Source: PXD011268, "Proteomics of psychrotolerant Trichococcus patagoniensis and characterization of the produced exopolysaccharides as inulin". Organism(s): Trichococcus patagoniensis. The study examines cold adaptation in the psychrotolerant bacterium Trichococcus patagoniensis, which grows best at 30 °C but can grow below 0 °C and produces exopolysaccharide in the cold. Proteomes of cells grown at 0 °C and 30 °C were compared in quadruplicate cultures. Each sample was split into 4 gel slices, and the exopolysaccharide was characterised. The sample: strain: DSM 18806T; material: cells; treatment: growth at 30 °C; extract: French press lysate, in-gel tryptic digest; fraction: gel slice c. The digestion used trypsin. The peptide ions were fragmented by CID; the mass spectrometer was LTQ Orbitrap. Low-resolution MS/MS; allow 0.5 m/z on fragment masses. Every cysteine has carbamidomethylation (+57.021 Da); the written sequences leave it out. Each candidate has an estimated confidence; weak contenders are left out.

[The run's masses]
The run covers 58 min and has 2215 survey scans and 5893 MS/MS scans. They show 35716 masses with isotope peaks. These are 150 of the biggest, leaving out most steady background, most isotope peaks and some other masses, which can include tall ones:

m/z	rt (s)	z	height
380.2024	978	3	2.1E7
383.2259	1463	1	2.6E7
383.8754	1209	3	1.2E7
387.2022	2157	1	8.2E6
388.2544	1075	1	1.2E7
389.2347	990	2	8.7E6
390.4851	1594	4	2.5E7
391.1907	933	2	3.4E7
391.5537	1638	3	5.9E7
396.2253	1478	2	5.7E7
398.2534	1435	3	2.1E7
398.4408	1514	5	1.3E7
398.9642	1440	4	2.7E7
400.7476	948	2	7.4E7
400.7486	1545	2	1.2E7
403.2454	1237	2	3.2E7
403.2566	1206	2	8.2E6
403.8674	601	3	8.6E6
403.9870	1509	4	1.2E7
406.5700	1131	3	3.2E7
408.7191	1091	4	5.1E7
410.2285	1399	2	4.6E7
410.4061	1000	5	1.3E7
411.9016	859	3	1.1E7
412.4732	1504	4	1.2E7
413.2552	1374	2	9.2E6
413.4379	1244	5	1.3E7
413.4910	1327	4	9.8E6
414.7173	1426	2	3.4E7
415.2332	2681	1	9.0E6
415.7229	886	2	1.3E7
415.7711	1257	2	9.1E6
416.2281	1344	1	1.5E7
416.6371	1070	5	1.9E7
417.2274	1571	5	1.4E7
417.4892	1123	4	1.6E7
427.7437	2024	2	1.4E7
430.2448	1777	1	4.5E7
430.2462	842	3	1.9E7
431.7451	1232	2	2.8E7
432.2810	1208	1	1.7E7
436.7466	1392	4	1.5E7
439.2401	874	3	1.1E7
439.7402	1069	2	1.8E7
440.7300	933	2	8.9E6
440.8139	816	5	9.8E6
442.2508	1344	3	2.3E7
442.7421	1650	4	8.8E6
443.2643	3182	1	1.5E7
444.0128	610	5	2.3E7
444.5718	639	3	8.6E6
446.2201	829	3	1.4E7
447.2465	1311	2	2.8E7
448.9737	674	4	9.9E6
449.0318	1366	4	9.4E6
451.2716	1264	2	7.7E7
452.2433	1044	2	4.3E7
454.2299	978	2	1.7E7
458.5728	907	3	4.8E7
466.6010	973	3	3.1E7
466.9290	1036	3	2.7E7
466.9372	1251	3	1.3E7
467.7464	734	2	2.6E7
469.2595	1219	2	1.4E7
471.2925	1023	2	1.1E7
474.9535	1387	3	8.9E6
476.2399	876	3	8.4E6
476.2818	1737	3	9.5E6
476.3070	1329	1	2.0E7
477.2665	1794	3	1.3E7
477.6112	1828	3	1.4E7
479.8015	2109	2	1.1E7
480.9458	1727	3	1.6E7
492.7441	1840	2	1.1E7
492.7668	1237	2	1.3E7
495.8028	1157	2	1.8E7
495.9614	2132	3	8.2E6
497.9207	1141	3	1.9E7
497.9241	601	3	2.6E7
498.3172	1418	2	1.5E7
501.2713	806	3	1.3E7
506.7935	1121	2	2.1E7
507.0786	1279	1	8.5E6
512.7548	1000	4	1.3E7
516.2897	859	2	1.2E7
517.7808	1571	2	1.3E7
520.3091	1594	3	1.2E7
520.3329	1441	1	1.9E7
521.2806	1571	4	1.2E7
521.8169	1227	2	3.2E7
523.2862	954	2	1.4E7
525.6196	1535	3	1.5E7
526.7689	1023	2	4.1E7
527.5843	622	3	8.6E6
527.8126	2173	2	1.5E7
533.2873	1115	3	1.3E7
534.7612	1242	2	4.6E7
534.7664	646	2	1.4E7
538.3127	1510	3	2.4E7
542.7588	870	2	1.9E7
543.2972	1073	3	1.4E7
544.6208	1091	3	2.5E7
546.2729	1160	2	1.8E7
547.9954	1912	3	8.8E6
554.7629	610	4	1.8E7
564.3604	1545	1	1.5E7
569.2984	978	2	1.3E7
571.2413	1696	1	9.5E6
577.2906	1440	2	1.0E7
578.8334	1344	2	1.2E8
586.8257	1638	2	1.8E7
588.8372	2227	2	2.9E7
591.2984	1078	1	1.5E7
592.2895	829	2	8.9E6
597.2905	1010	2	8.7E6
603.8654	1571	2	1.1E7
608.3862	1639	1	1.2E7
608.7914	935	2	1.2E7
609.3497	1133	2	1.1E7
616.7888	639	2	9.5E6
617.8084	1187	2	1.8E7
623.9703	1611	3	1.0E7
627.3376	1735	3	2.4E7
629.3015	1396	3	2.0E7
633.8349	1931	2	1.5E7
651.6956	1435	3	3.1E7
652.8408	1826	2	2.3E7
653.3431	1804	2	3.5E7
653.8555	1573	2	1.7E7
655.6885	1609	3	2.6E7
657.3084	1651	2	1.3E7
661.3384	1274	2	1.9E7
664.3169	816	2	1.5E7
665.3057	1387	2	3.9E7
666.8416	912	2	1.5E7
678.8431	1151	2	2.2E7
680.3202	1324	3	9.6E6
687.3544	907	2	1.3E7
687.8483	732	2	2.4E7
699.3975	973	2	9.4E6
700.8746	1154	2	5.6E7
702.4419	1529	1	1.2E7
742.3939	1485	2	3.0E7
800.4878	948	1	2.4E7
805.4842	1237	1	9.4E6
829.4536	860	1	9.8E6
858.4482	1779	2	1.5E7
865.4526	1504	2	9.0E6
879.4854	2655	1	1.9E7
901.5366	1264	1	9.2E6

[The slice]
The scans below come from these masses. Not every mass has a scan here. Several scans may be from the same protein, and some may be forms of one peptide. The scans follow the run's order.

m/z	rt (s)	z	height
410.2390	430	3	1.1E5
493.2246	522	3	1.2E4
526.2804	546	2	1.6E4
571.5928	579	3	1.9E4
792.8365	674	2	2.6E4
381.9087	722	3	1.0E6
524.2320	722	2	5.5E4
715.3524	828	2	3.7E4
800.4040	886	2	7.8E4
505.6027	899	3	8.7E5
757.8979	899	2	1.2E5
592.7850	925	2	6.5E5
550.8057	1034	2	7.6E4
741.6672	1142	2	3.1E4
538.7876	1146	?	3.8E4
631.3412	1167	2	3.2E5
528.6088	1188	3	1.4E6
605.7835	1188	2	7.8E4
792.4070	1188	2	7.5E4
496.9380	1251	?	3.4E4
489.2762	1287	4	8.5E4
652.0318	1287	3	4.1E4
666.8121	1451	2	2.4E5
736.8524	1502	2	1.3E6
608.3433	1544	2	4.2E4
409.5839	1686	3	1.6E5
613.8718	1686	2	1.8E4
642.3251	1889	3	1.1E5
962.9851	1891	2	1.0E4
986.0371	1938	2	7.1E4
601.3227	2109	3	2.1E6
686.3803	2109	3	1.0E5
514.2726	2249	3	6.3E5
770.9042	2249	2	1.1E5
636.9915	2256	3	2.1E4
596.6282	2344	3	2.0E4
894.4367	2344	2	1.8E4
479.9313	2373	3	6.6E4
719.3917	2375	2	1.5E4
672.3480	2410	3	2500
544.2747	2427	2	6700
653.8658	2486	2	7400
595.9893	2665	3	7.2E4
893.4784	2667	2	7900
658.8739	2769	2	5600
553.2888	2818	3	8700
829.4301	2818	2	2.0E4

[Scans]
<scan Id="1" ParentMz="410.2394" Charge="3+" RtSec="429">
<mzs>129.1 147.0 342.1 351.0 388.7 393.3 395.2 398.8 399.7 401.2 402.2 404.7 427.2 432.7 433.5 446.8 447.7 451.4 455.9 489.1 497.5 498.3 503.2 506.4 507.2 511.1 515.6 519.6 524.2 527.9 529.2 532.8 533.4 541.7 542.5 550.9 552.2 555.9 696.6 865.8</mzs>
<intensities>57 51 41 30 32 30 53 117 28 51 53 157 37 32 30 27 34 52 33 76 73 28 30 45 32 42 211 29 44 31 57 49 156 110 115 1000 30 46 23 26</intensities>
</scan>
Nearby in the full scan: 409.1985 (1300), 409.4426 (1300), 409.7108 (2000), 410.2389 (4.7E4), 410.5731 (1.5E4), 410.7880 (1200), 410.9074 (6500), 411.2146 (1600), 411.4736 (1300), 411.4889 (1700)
Peak identities:
147.0,y1
451.4,y8++
515.6,y9++
550.9,y10++
455.9,b8++
129.1,y1-H2O
398.8,y7-H2O++
541.7,b10++ or y10-H2O++
ID: KAQSREPITAK [confident]
From: Ribose-phosphate pyrophosphokinase (prs, A0A2T5IPA8)

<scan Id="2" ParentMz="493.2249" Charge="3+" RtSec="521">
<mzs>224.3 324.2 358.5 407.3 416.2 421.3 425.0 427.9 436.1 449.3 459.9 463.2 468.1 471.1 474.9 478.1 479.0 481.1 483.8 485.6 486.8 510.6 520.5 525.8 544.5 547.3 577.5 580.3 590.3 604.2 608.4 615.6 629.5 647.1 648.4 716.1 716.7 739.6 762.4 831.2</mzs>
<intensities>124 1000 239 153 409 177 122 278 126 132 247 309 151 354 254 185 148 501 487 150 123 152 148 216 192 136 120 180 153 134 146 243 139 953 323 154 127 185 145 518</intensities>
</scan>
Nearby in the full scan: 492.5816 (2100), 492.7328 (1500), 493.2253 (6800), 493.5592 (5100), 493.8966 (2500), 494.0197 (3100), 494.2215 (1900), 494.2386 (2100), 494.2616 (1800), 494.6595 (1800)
Peak identities:
647.1,y5
324.2,y5++
716.1,b6
358.5,b6++
831.2,b7
416.2,b7++
ID: SKDQQEDPEVM[Oxidation]R [fairly confident]
From: 7, 8-dihydropterin-6-yl-methyl-4-(Beta-D-ribofuranosyl)aminobenzene 5'-phosphate synthase (C8U37_10847, A0A2T5IL12)

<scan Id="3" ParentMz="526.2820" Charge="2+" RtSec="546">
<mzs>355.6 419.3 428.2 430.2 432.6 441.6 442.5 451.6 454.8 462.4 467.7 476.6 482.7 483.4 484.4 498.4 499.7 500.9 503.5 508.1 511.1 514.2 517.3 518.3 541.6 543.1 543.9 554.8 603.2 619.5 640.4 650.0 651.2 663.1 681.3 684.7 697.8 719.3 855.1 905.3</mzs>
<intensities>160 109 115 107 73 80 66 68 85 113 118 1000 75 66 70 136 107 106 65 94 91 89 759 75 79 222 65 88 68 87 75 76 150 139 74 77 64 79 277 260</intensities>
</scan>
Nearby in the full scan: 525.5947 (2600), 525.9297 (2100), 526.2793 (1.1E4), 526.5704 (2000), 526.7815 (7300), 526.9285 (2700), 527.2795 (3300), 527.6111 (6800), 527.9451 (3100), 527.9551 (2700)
Peak identities:
511.1,y4
855.1,y7
428.2,y7++
476.6,y8++
905.3,b8
517.3,parent-H2O++
ID: VPSQENLHK [confident]
From: Farnesyl diphosphate synthase (C8U37_10991, A0A2T5IKH7)

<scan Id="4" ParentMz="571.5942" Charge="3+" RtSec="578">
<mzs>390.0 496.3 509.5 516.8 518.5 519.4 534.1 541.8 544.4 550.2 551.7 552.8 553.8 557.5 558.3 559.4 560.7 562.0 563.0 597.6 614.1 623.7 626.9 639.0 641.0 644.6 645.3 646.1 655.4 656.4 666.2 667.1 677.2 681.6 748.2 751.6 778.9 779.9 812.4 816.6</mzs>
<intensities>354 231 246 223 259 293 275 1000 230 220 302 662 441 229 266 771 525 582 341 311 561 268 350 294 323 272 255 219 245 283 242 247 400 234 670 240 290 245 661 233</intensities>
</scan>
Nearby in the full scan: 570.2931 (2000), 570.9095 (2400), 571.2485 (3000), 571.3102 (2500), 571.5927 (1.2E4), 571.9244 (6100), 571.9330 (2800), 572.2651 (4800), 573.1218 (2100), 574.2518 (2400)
Peak identities:
562.0,y6
677.2,y7
597.6,y11++
390.0,b7++
518.5,b9++
626.9,b11++
748.2,b14++
812.4,b15++
655.4,y12++ or b12++
ID: KTSSDIM[Oxidation]QEDTGGEKA [confident]
From: RpiR family transcriptional regulator (C8U37_11278, A0A2T5IJ20)

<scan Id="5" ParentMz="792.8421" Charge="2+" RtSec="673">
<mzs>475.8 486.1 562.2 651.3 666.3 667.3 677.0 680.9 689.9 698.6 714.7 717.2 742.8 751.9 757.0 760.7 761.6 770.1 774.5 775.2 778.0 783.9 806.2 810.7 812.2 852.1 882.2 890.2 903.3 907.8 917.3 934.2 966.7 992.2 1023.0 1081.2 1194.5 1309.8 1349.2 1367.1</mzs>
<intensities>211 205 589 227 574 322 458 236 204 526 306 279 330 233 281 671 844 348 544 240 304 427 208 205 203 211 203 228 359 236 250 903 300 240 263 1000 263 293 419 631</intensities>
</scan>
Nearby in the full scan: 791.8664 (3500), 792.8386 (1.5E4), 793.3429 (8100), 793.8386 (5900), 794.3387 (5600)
Peak identities:
562.2,y6
677.0,y7
806.2,y8
934.2,y9
1081.2,y10
1194.5,y11
698.6,y13++
1023.0,b9
486.1,b5-H2O
890.2,b8-H2O
1349.2,b13-H2O
475.8,a5
783.9,parent-H2O++
ID: TSSDIM[Oxidation]QEDTGGEKA [confident]
From: RpiR family transcriptional regulator (C8U37_11278, A0A2T5IJ20)

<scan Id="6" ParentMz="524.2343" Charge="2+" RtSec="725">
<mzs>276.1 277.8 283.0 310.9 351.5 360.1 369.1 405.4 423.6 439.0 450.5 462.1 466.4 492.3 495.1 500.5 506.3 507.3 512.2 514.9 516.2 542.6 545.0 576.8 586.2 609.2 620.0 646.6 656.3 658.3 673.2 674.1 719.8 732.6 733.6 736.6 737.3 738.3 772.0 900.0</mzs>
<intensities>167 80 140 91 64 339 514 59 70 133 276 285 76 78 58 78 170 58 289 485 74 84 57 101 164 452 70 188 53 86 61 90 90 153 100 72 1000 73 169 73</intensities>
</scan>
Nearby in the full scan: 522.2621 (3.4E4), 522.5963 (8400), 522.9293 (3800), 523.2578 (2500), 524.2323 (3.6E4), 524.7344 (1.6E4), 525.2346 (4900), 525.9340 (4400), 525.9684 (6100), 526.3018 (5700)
Peak identities:
276.1,y2
462.1,y4
609.2,y5
737.3,y6
369.1,y6++
439.0,b3
586.2,b4
360.1,y6-H2O++
283.0,a2
514.9,parent-H2O++
738.3,y6 isotope
ID: FYQM[Oxidation]GETR [confident]
From: Putative ABC transport system ATP-binding protein (C8U37_106112, A0A2T5IMD1)

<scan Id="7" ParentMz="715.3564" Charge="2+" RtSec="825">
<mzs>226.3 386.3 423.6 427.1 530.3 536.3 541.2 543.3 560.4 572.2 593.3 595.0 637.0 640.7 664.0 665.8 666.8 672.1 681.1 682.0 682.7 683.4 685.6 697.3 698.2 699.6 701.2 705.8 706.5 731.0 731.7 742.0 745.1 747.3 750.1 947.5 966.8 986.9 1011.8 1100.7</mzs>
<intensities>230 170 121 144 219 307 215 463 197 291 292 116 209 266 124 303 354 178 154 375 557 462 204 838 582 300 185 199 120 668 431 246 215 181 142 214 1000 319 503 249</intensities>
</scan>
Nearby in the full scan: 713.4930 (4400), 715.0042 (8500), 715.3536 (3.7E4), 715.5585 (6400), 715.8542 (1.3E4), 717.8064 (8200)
Peak identities:
731.7,y7
986.9,y10
1100.7,y11
541.2,b5
699.6,b7
ID: NTNNPSAPGTSITR [fairly confident]
From: Aspartokinase (C8U37_105124, A0A2T5IN30)

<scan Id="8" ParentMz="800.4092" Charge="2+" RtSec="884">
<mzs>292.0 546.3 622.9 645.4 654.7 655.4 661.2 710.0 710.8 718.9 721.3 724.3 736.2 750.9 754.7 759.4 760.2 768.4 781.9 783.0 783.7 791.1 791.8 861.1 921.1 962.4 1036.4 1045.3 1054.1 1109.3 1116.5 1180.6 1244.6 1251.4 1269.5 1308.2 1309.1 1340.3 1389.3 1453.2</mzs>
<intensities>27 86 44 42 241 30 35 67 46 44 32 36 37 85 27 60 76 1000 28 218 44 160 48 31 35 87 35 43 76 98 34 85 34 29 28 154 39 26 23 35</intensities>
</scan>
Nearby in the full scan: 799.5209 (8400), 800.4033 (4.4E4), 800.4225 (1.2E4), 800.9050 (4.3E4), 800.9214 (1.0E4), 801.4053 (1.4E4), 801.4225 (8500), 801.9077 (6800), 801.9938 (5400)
Peak identities:
546.3,y5
661.2,y6
760.2,y7
962.4,y9
1109.3,y10
1180.6,y11
654.7,y13++
292.0,b2
1054.1,b10
1269.5,b12
1340.3,b13
721.3,b7-H2O
921.1,b9-H2O
1036.4,b10-H2O
791.1,parent-H2O++
ID: YQGAAM[Oxidation]TTVDKSALK [confident]
From: Formate/nitrite transporter FocA (FNT family) (C8U37_101174, A0A2T5IR80)

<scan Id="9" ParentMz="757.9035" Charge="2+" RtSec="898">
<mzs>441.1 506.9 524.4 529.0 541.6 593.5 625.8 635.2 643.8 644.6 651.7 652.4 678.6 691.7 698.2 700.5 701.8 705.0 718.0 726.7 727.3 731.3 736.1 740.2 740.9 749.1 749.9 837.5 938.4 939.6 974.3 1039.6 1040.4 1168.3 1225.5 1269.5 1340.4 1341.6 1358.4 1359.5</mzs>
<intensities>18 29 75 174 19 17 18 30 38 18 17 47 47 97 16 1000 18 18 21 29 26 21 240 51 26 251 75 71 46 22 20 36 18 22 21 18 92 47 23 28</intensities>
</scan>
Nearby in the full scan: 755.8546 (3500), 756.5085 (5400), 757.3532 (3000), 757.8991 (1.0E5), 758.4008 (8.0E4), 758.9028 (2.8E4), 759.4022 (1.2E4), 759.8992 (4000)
Peak identities:
529.0,y9++
643.8,y11++
700.5,y12++
1340.4,b12
524.4,y4-NH3
652.4,y5-NH3
837.5,y7-NH3
1039.6,y9-NH3
691.7,y12-H2O++ or y12-NH3++
749.1,parent-H2O++
1040.4,y9-NH3 isotope
ID: DITETTGQQPIRR [confident]
From: Putative pyruvate, phosphate dikinase regulatory protein (C8U37_10937, A0A2T5IKC6)

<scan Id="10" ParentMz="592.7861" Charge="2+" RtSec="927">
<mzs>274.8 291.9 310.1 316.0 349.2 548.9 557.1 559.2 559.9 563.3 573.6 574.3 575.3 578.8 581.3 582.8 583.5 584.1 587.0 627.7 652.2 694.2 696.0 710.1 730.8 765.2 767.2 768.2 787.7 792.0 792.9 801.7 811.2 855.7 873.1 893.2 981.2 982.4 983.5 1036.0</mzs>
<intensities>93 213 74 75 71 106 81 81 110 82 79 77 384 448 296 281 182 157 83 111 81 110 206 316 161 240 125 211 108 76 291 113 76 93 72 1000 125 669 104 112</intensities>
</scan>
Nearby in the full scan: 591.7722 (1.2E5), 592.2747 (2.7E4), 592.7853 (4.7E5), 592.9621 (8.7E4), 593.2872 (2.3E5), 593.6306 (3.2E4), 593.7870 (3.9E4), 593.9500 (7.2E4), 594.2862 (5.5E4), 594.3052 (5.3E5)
Relative to scan 8, this peptide measures about 415.25 Da lighter. Recurring here: scan 8's b2. Moved by the same mass: scan 8's y10 to 694.2 (y6 here), y11 to 765.2 (y7 here).
Peak identities:
563.3,y5
694.2,y6
765.2,y7
893.2,y9
291.9,b2
349.2,b3
274.8,b2-NH3
583.5,parent-H2O++
ID: YQGAAMTTVDK [confident]
From: Formate/nitrite transporter FocA (FNT family) (C8U37_101174, A0A2T5IR80)

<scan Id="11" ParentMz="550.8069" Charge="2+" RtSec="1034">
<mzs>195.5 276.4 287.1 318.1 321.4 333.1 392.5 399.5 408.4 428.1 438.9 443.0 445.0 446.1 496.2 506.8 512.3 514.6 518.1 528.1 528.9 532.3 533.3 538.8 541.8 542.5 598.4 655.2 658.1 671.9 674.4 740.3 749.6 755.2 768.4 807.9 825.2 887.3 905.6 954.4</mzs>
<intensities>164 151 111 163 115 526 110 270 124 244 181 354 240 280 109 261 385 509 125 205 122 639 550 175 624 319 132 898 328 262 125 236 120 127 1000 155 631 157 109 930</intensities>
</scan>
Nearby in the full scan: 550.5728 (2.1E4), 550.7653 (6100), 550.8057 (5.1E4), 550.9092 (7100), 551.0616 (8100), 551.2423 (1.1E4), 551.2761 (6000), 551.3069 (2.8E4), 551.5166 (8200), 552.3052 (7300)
Peak identities:
333.1,y3
446.1,y4
658.1,y6
887.3,y8
443.0,b4
655.2,b6
768.4,b7
825.2,b8
954.4,b9
428.1,y4-H2O
755.2,y7-H2O
528.1,y5-NH3 or a5
541.8,parent-H2O++
542.5,parent-NH3++
ID: GRNDLVIGEK [confident]
From: lipoate--protein ligase (C8U37_10170, A0A2T5IQX7)

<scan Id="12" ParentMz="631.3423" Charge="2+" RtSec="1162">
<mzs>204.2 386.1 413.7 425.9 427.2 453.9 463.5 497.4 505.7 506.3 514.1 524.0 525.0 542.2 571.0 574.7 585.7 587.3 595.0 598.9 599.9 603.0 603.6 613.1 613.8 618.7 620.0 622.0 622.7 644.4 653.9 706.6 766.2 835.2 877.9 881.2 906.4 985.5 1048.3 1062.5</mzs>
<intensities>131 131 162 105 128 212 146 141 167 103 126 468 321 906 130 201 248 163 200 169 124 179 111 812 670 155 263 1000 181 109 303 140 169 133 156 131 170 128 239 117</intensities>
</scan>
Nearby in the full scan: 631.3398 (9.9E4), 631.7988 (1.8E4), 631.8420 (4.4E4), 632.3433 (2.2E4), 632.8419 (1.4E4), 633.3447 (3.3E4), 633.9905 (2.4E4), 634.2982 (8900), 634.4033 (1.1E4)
Peak identities: none made
ID: unknown

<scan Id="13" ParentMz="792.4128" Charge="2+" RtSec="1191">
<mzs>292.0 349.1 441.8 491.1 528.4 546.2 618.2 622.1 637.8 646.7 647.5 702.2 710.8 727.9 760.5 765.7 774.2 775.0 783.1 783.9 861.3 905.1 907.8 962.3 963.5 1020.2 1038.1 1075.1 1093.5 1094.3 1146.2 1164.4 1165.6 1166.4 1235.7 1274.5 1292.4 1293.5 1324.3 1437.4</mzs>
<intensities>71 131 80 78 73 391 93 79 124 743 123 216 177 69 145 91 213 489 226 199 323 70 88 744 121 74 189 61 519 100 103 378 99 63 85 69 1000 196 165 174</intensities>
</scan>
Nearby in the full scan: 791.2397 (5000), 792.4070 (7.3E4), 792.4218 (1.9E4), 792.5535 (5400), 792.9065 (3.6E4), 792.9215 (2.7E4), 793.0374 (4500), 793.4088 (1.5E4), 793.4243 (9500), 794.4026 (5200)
Relative to scan 8, the neutral mass is about 15.99 Da lighter. Shared peaks include scan 8's b2, y5, y7 and y9. Shifted by that mass, divided by the ion's charge: that scan's b10 to 1038.1, b13 to 1324.3, y10 to 1093.5, y11 to 1164.4, y13++ to 646.7.
Peak identities:
546.2,y5
760.5,y7
861.3,y8
962.3,y9
1093.5,y10
1164.4,y11
1235.7,y12
1292.4,y13
646.7,y13++
710.8,y14++
292.0,b2
349.1,b3
491.1,b5
622.1,b6
1038.1,b10
1324.3,b13
1437.4,b14
1274.5,y13-H2O
637.8,y13-H2O++
905.1,b9-H2O
1020.2,b10-H2O
618.2,y12++ or b12-H2O++
783.1,parent-H2O++
963.5,y9 isotope
1094.3,y10 isotope
1293.5,y13 isotope
ID: YQGAAMTTVDKSALK [confident]
From: Formate/nitrite transporter FocA (FNT family) (C8U37_101174, A0A2T5IR80)

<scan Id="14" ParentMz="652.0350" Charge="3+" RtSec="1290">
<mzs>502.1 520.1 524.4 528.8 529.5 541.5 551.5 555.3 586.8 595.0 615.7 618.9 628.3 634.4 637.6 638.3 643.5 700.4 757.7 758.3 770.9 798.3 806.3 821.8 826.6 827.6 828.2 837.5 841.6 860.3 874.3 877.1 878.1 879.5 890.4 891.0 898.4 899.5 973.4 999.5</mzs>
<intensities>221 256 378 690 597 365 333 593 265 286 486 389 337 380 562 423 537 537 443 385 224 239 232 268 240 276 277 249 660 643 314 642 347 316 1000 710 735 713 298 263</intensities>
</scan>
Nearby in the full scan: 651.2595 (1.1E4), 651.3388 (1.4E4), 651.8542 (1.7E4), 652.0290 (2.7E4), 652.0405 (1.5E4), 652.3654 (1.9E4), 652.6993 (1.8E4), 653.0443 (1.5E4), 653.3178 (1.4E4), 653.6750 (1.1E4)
Peak identities:
541.5,y4
528.8,y9++
700.4,y12++
758.3,y13++
555.3,b5
898.4,b8
999.5,b9
643.5,b12++
890.4,b16++
837.5,y7-NH3
ID: ALVRDITETTGQQPIRR [fairly confident]
From: Putative pyruvate, phosphate dikinase regulatory protein (C8U37_10937, A0A2T5IKC6)

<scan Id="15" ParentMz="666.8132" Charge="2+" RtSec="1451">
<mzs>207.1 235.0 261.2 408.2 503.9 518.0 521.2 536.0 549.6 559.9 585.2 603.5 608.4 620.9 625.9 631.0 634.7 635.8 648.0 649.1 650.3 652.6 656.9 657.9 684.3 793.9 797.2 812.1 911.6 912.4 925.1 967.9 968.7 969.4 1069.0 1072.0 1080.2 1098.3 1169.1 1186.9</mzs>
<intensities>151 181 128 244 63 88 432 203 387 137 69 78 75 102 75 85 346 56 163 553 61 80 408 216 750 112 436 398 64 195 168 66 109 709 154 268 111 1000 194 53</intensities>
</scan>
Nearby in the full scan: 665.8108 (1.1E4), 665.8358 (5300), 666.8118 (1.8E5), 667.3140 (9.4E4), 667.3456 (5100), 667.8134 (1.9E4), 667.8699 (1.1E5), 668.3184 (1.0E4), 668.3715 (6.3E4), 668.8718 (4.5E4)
Peak identities:
261.2,y2
408.2,y3
521.2,y4
684.3,y5
797.2,y6
912.4,y7
969.4,y8
1098.3,y9
549.6,y9++
585.2,y10++
235.0,b2
536.0,b5
649.1,b6
812.1,b7
925.1,b8
503.9,y4-NH3
1080.2,y9-H2O
518.0,b5-H2O
631.0,b6-H2O
207.1,a2
1169.1,y10 or b10-NH3
ID: YAEGDLYLM[Oxidation]NK [confident]
From: Glycosyltransferase involved in cell wall biosynthesis (C8U37_10238, A0A2T5IQ25)

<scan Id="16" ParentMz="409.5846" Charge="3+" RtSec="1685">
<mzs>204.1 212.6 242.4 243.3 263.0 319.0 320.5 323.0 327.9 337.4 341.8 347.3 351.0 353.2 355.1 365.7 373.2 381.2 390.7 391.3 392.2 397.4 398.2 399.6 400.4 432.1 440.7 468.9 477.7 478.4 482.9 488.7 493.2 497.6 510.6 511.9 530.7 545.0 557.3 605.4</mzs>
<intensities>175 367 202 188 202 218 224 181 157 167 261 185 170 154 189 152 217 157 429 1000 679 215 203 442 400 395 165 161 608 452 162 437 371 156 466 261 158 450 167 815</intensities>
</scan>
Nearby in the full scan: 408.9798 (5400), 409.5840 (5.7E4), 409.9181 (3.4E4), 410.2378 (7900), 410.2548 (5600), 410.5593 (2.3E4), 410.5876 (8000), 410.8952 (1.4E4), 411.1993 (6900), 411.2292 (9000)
Peak identities:
204.1,y2
319.0,y3
432.1,y4
545.0,y5
337.4,y6++
493.2,y9++
557.3,y10++
341.8,b6++
ID: IKPTIELIDGK [confident]
From: DegV family protein with EDD domain (C8U37_103182, A0A2T5IPP2)

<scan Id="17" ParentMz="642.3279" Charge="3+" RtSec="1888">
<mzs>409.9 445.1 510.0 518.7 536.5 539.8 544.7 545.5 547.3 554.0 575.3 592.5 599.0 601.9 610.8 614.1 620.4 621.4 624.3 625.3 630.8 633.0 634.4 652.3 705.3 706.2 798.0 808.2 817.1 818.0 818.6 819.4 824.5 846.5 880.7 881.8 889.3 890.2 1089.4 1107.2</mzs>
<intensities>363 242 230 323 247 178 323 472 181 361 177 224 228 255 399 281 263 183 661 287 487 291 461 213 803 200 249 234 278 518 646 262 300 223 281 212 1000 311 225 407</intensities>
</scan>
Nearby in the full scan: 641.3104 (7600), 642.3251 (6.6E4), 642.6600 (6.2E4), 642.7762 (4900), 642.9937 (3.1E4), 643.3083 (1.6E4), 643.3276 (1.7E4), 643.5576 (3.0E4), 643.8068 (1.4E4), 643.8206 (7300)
Peak identities:
705.3,y6
409.9,y7++
889.3,y8
445.1,y8++
652.3,y12++
518.7,b9++
1107.2,b10
554.0,b10++
610.8,b11++
798.0,b14++
817.1,b7-H2O
1089.4,b10-H2O
706.2,y6 isotope
890.2,y8 isotope
ID: AYSYHVNNSALNM[Oxidation]LALK [fairly confident]
From: Glycosyltransferase involved in cell wall biosynthesis (C8U37_10238, A0A2T5IQ25)

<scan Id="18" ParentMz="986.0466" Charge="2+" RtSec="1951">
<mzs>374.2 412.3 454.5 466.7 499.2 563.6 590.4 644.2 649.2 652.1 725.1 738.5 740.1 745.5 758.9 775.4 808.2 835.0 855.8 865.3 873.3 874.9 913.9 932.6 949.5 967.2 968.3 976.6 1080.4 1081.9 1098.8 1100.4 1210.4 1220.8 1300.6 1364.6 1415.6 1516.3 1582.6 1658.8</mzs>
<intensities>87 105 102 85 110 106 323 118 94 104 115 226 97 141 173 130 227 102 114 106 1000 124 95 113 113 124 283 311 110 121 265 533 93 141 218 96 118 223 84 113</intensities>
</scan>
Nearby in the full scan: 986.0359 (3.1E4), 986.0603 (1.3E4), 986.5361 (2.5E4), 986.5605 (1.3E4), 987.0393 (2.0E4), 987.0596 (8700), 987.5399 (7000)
Peak identities:
590.4,y5
873.3,y8
1100.4,y10
1300.6,y12
1415.6,y13
758.9,y14++
808.2,y15++
865.3,y16++
740.1,b7-H2O
967.2,b9-H2O
1080.4,b10-H2O
1364.6,b13-NH3
968.3,b9-NH3 or y9-H2O
976.6,parent-H2O++
ID: ELIVTDSINIPADKVSEK [fairly confident]
From: Ribose-phosphate pyrophosphokinase (prs, A0A2T5IPA8)

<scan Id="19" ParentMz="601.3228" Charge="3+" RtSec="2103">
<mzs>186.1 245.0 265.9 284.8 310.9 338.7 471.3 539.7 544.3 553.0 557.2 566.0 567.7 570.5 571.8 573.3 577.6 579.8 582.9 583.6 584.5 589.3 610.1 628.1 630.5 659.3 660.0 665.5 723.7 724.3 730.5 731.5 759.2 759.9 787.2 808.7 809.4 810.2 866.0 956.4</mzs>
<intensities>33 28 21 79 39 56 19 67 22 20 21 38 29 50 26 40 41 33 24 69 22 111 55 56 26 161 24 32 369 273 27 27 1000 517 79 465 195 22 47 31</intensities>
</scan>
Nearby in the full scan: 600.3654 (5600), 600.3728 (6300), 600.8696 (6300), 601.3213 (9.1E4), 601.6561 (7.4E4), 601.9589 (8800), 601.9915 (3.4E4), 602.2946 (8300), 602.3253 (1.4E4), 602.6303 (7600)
Peak identities:
610.1,y11++
659.3,y12++
723.7,y13++
759.2,y14++
808.7,y15++
866.0,y16++
186.1,b2
ID: ANVAEVM[Oxidation]NIIGNVEGKK [fairly confident]
From: Ribose-phosphate pyrophosphokinase (prs, A0A2T5IPA8)

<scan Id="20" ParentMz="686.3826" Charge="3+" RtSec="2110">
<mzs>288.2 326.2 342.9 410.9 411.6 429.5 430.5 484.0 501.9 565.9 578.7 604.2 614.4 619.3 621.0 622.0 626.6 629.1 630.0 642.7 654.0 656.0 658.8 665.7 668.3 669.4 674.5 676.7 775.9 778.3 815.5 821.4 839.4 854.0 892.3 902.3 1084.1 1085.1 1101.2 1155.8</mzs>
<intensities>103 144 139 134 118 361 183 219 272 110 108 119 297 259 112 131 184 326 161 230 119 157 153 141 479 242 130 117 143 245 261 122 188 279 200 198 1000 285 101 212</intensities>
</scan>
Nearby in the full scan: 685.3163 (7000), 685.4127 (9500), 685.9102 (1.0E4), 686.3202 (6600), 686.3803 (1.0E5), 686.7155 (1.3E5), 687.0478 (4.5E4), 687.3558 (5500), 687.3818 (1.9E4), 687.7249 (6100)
Peak identities: none made
ID: no confident match

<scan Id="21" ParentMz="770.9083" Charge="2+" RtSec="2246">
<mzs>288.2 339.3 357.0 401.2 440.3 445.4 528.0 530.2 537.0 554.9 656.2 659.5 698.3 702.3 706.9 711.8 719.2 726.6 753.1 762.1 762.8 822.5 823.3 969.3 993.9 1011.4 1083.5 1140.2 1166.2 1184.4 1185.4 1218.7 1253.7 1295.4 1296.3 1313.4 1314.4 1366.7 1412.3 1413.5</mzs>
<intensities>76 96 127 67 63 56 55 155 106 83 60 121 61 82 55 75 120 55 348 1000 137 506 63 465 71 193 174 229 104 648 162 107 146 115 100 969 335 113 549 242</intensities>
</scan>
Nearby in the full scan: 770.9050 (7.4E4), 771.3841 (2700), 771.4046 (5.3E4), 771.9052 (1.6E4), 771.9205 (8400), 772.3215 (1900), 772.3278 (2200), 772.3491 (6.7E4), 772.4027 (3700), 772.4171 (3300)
Peak identities:
288.2,y2
401.2,y3
530.2,y4
659.5,y5
822.5,y6
969.3,y7
1083.5,y8
1184.4,y9
1313.4,y10
1412.3,y11
706.9,y11++
357.0,b3
719.2,b6
1011.4,b8
1140.2,b9
1253.7,b10
1366.7,b11
1295.4,y10-H2O
440.3,b4-H2O
702.3,b6-NH3
762.1,parent-H2O++
823.3,y6 isotope
1185.4,y9 isotope
1296.3,y10-H2O isotope
1314.4,y10 isotope
1413.5,y11 isotope
ID: KVETNFYEEILR [confident]
From: Glycosyltransferase involved in cell wall biosynthesis (C8U37_10238, A0A2T5IQ25)

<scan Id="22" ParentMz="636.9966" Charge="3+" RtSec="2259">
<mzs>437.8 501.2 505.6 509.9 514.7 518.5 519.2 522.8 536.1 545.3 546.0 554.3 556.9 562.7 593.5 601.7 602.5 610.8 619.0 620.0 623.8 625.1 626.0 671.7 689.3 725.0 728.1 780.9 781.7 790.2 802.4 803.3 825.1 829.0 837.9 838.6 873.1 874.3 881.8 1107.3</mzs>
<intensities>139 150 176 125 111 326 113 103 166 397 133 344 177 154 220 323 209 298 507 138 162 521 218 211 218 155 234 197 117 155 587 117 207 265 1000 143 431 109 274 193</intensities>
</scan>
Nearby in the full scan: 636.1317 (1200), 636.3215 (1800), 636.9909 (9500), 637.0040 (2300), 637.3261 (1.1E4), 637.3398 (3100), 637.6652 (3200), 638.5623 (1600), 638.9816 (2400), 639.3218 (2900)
Against scan 17, the neutral mass is about 15.99 Da lighter. The peaks in common include that scan's b9++, b10, b10++ and b11++. Moved by the same mass, divided by the ion's charge: that scan's b14++ to 790.2, y6 to 689.3.
Peak identities:
689.3,y6
802.4,y7
837.9,y15++
518.5,b9++
1107.3,b10
554.3,b10++
610.8,b11++
790.2,b14++
881.8,b16++
545.3,b10-H2O++
601.7,b11-H2O++
780.9,b14-H2O++
873.1,b16-H2O++ or y8
803.3,y7 isotope
ID: AYSYHVNNSALNMLALK [fairly confident]
From: Glycosyltransferase involved in cell wall biosynthesis (C8U37_10238, A0A2T5IQ25)

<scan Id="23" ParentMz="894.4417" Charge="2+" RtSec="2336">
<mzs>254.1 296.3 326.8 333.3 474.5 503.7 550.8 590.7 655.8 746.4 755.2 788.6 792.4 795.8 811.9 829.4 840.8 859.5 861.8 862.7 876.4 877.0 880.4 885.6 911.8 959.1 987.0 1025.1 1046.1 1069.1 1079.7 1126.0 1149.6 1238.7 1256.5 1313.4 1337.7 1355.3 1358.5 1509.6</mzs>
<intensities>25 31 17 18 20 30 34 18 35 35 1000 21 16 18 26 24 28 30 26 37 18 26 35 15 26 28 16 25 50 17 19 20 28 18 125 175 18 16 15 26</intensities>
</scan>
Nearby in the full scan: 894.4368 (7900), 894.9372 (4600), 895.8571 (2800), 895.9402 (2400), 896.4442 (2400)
Peak identities:
959.1,y8
1256.5,y11
1313.4,y12
1509.6,y14
755.2,y14++
829.4,b8
746.4,y14-H2O++
ID: FMPVGPISYYEAGQTK [fairly confident]
From: Cell fate regulator YaaT (PSP1 superfamily) (C8U37_11617, A0A2T5IFQ9)

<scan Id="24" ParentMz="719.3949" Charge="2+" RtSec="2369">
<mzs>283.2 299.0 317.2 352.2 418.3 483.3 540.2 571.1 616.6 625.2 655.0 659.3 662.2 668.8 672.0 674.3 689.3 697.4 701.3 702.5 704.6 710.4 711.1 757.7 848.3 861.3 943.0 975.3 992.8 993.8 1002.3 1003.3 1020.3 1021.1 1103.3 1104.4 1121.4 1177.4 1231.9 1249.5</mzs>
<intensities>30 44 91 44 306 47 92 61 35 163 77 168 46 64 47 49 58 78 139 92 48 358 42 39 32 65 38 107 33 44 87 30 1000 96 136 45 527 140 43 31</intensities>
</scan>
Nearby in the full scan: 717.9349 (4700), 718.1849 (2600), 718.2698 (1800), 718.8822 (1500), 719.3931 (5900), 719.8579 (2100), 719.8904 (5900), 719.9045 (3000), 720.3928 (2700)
Peak identities:
1020.3,y9
1121.4,y10
1249.5,y11
625.2,y11++
668.8,y12++
317.2,b3
418.3,b4
1177.4,b11
1002.3,y9-H2O
1103.3,y10-H2O
299.0,b3-H2O
697.4,b7-H2O
975.3,b9-H2O
710.4,parent-H2O++
ID: TSKTPLSMFLANK [confident]
From: Putative pyruvate, phosphate dikinase regulatory protein (C8U37_10937, A0A2T5IKC6)

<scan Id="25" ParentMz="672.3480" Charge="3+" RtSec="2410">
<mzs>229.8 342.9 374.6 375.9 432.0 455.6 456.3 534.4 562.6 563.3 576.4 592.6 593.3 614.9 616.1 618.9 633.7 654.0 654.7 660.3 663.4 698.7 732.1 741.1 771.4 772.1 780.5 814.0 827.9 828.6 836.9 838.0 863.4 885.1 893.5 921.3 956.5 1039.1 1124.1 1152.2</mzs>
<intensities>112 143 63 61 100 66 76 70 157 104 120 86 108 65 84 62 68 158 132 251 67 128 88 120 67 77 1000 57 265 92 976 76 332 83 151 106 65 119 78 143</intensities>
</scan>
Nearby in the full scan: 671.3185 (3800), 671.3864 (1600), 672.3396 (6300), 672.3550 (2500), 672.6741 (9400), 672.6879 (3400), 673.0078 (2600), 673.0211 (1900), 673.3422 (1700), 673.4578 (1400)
Peak identities:
863.4,y8
432.0,y8++
593.3,y11++
698.7,y13++
780.5,y14++
836.9,y15++
893.5,y16++
229.8,b2
342.9,b3
456.3,b4
618.9,b5
1039.1,b9
1152.2,b10
576.4,b10++
741.1,b14++
921.3,b17++
771.4,y14-H2O++
827.9,y15-H2O++
885.1,b16++ or y16-NH3++
ID: DNIIYIVHAINSGACQAR [confident]
From: Glycosyltransferase involved in cell wall biosynthesis (C8U37_10238, A0A2T5IQ25)

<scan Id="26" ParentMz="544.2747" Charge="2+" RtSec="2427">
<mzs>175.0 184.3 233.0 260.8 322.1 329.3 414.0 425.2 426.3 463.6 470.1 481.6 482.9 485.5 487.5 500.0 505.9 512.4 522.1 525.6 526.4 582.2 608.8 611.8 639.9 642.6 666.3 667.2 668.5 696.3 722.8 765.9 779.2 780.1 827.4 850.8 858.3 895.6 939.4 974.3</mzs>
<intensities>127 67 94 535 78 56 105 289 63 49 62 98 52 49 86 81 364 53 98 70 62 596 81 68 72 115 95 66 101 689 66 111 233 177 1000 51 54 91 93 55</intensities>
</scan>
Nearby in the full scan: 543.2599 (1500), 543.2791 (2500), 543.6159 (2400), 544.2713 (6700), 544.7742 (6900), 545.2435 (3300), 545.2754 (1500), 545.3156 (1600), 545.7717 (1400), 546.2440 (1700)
Peak identities:
175.0,y1
322.1,y2
582.2,y4
696.3,y5
827.4,y6
414.0,y6++
974.3,y7
487.5,y7++
260.8,b2
505.9,b4
233.0,a2
ID: LFMNPYFR [confident]
From: Glycerol-3-phosphate dehydrogenase [NAD(P)+] (gpsA, A0A2T5IME9)

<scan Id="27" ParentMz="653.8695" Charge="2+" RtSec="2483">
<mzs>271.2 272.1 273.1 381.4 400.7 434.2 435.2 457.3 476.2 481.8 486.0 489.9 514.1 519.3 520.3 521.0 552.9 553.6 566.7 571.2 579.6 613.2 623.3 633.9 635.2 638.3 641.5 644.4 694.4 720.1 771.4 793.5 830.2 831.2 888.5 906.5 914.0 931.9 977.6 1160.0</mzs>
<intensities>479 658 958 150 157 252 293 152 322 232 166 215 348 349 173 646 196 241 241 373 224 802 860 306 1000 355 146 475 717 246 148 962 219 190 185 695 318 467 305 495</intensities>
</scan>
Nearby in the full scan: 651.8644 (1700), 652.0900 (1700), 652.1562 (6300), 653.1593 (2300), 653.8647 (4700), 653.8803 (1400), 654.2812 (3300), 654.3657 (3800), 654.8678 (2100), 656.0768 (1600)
Peak identities:
476.2,y4
623.3,y5
694.4,y6
793.5,y7
906.5,y8
977.6,y9
553.6,y10++
514.1,b5
613.2,b6
888.5,y8-H2O
644.4,parent-H2O++
ID: LSEAIVAFTDLK [confident]
From: Glycerol-3-phosphate dehydrogenase [NAD(P)+] (gpsA, A0A2T5IME9)

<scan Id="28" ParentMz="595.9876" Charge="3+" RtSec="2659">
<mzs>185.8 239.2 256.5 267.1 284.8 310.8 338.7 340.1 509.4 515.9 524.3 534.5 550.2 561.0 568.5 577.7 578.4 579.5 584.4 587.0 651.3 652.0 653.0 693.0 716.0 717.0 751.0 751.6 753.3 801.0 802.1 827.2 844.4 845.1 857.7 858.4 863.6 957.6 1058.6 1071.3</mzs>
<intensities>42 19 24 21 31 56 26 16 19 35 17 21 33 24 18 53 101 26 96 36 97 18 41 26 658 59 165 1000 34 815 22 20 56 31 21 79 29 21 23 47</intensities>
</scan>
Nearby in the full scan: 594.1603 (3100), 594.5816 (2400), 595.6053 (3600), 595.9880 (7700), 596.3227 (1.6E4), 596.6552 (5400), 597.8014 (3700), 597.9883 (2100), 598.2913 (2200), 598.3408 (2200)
Relative to scan 19, this peptide measures about 16.01 Da lighter. Shared peaks include that scan's b2. Moved by the same mass, divided by the ion's charge: scan 19's y12++ to 651.3, y13++ to 716.0, y14++ to 751.6, y15++ to 801.0, y16++ to 857.7.
Peak identities:
1071.3,y10
651.3,y12++
716.0,y13++
751.6,y14++
801.0,y15++
857.7,y16++
185.8,b2
284.8,b3
584.4,b6
827.2,y8-NH3
ID: ANVAEVMNIIGNVEGKK [confident]
From: Ribose-phosphate pyrophosphokinase (prs, A0A2T5IPA8)

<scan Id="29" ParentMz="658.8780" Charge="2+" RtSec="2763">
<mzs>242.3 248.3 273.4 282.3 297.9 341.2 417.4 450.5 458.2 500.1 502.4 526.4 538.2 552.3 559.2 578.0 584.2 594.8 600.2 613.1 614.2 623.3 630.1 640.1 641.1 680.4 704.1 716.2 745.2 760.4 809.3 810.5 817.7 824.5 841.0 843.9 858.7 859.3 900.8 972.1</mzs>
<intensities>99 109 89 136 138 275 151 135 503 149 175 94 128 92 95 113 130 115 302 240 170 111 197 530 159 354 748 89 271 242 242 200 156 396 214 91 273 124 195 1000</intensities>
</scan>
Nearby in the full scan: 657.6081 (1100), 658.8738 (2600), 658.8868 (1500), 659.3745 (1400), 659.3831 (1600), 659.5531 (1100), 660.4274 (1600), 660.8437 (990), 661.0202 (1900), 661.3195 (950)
Peak identities:
458.2,y4
704.1,y6
500.1,b5
613.1,b6
760.4,b7
859.3,b8
297.9,b3-H2O
ID: EADALLFVLPTK [confident]
From: Glycerol-3-phosphate dehydrogenase [NAD(P)+] (gpsA, A0A2T5IME9)

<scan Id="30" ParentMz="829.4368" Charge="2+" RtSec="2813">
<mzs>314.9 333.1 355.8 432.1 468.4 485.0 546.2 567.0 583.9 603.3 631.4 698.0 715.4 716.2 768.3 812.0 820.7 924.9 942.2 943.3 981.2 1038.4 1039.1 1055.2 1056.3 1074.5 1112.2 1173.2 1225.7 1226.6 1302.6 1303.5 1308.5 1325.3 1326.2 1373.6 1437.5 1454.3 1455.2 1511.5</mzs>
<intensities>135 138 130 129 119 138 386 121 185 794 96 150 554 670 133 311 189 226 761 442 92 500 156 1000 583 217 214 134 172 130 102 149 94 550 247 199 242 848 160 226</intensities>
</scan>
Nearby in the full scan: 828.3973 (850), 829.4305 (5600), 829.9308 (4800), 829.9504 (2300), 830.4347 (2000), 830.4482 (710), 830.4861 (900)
Peak identities:
333.1,y3
432.1,y4
546.2,y5
603.3,y6
716.2,y7
943.3,y9
1074.5,y10
1173.2,y11
1302.6,y12
1373.6,y13
355.8,b4
485.0,b5
583.9,b6
715.4,b7
942.2,b9
1055.2,b10
1112.2,b11
1325.3,b13
1454.3,b14
1511.5,b15
314.9,y3-H2O
567.0,b6-NH3
698.0,b7-NH3
1038.4,b10-NH3
1308.5,b13-NH3
1437.5,b14-NH3
1056.3,b10 isotope
1326.2,b13 isotope
1455.2,b14 isotope
ID: ANVAEVMNIIGNVEGK [confident]
From: Ribose-phosphate pyrophosphokinase (prs, A0A2T5IPA8)

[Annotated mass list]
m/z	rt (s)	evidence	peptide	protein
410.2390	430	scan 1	KAQSREPITAK	prs
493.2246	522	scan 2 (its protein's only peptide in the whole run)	SKDQQEDPEVM[Oxidation]R	7, 8-dihydropterin-6-yl-methyl-4-(Beta-D-ribofuranosyl)aminobenzene 5'-phosphate synthase (A0A2T5IL12) (rests on one peptide)
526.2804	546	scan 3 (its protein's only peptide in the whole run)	VPSQENLHK	Farnesyl diphosphate synthase (A0A2T5IKH7) (rests on one peptide)
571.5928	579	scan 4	KTSSDIM[Oxidation]QEDTGGEKA	RpiR family transcriptional regulator (A0A2T5IJ20)
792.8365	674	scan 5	TSSDIM[Oxidation]QEDTGGEKA	RpiR family transcriptional regulator (A0A2T5IJ20)
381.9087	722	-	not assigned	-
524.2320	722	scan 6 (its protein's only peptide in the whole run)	FYQM[Oxidation]GETR	Putative ABC transport system ATP-binding protein (A0A2T5IMD1) (rests on one peptide)
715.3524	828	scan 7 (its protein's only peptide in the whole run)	NTNNPSAPGTSITR	Aspartokinase (A0A2T5IN30) (rests on one peptide)
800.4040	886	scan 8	YQGAAM[Oxidation]TTVDKSALK	Formate/nitrite transporter FocA (FNT family) (A0A2T5IR80)
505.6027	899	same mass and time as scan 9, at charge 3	DITETTGQQPIRR	Putative pyruvate, phosphate dikinase regulatory protein (A0A2T5IKC6)
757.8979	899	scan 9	DITETTGQQPIRR	Putative pyruvate, phosphate dikinase regulatory protein (A0A2T5IKC6)
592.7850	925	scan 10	YQGAAMTTVDK	Formate/nitrite transporter FocA (FNT family) (A0A2T5IR80)
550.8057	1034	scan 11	GRNDLVIGEK	lipoate--protein ligase (A0A2T5IQX7)
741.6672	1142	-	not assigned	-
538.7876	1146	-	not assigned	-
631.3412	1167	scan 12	not assigned	-
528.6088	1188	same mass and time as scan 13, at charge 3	YQGAAMTTVDKSALK	Formate/nitrite transporter FocA (FNT family) (A0A2T5IR80)
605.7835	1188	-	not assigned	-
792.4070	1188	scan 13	YQGAAMTTVDKSALK	Formate/nitrite transporter FocA (FNT family) (A0A2T5IR80)
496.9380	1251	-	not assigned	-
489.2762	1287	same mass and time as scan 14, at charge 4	ALVRDITETTGQQPIRR	Putative pyruvate, phosphate dikinase regulatory protein (A0A2T5IKC6)
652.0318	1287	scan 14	ALVRDITETTGQQPIRR	Putative pyruvate, phosphate dikinase regulatory protein (A0A2T5IKC6)
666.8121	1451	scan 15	YAEGDLYLM[Oxidation]NK	Glycosyltransferase involved in cell wall biosynthesis (A0A2T5IQ25)
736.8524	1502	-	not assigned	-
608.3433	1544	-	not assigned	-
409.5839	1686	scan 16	IKPTIELIDGK	DegV family protein with EDD domain (A0A2T5IPP2)
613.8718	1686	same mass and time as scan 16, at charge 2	IKPTIELIDGK	DegV family protein with EDD domain (A0A2T5IPP2)
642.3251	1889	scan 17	AYSYHVNNSALNM[Oxidation]LALK	Glycosyltransferase involved in cell wall biosynthesis (A0A2T5IQ25)
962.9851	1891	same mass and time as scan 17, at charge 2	AYSYHVNNSALNM[Oxidation]LALK	Glycosyltransferase involved in cell wall biosynthesis (A0A2T5IQ25)
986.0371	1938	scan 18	ELIVTDSINIPADKVSEK	prs
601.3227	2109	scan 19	ANVAEVM[Oxidation]NIIGNVEGKK	prs
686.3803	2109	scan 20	not assigned	-
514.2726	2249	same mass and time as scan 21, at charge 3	KVETNFYEEILR	Glycosyltransferase involved in cell wall biosynthesis (A0A2T5IQ25)
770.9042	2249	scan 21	KVETNFYEEILR	Glycosyltransferase involved in cell wall biosynthesis (A0A2T5IQ25)
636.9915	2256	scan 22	AYSYHVNNSALNMLALK	Glycosyltransferase involved in cell wall biosynthesis (A0A2T5IQ25)
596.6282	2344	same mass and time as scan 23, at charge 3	FMPVGPISYYEAGQTK	Cell fate regulator YaaT (PSP1 superfamily) (A0A2T5IFQ9)
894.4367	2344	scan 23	FMPVGPISYYEAGQTK	Cell fate regulator YaaT (PSP1 superfamily) (A0A2T5IFQ9)
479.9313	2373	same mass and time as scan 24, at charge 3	TSKTPLSMFLANK	Putative pyruvate, phosphate dikinase regulatory protein (A0A2T5IKC6)
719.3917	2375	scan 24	TSKTPLSMFLANK	Putative pyruvate, phosphate dikinase regulatory protein (A0A2T5IKC6)
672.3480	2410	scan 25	DNIIYIVHAINSGACQAR	Glycosyltransferase involved in cell wall biosynthesis (A0A2T5IQ25)
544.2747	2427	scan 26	LFMNPYFR	gpsA
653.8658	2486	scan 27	LSEAIVAFTDLK	gpsA
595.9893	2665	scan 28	ANVAEVMNIIGNVEGKK	prs
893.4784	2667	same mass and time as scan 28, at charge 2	ANVAEVMNIIGNVEGKK	prs
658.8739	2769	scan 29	EADALLFVLPTK	gpsA
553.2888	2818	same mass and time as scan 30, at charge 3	ANVAEVMNIIGNVEGK	prs
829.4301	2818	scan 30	ANVAEVMNIIGNVEGK	prs

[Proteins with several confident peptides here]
- Scans 1, 18, 19, 28 and 30: 4 peptides of Ribose-phosphate pyrophosphokinase (prs, A0A2T5IPA8). These scans cover residues 106-116, 205-221 and 274-291 of its 326 residues.
- Scans 4 and 5: 2 peptides of RpiR family transcriptional regulator (C8U37_11278, A0A2T5IJ20). These scans cover residues 282-297 of its 297 residues.
- Scans 8, 10 and 13: 2 peptides of Formate/nitrite transporter FocA (FNT family) (C8U37_101174, A0A2T5IR80). These scans cover residues 5-19 of its 267 residues.
- Scans 9, 14 and 24: 3 peptides of Putative pyruvate, phosphate dikinase regulatory protein (C8U37_10937, A0A2T5IKC6). These scans cover residues 96-112 and 158-170 of its 278 residues.
- Scans 15, 17, 21, 22 and 25: 4 peptides of Glycosyltransferase involved in cell wall biosynthesis (C8U37_10238, A0A2T5IQ25). These scans cover residues 61-78, 139-150, 219-229 and 240-256 of its 312 residues.
- Scans 26, 27 and 29: 3 peptides of Glycerol-3-phosphate dehydrogenase [NAD(P)+] (gpsA, A0A2T5IME9). These scans cover residues 56-67, 72-83 and 171-178 of its 348 residues.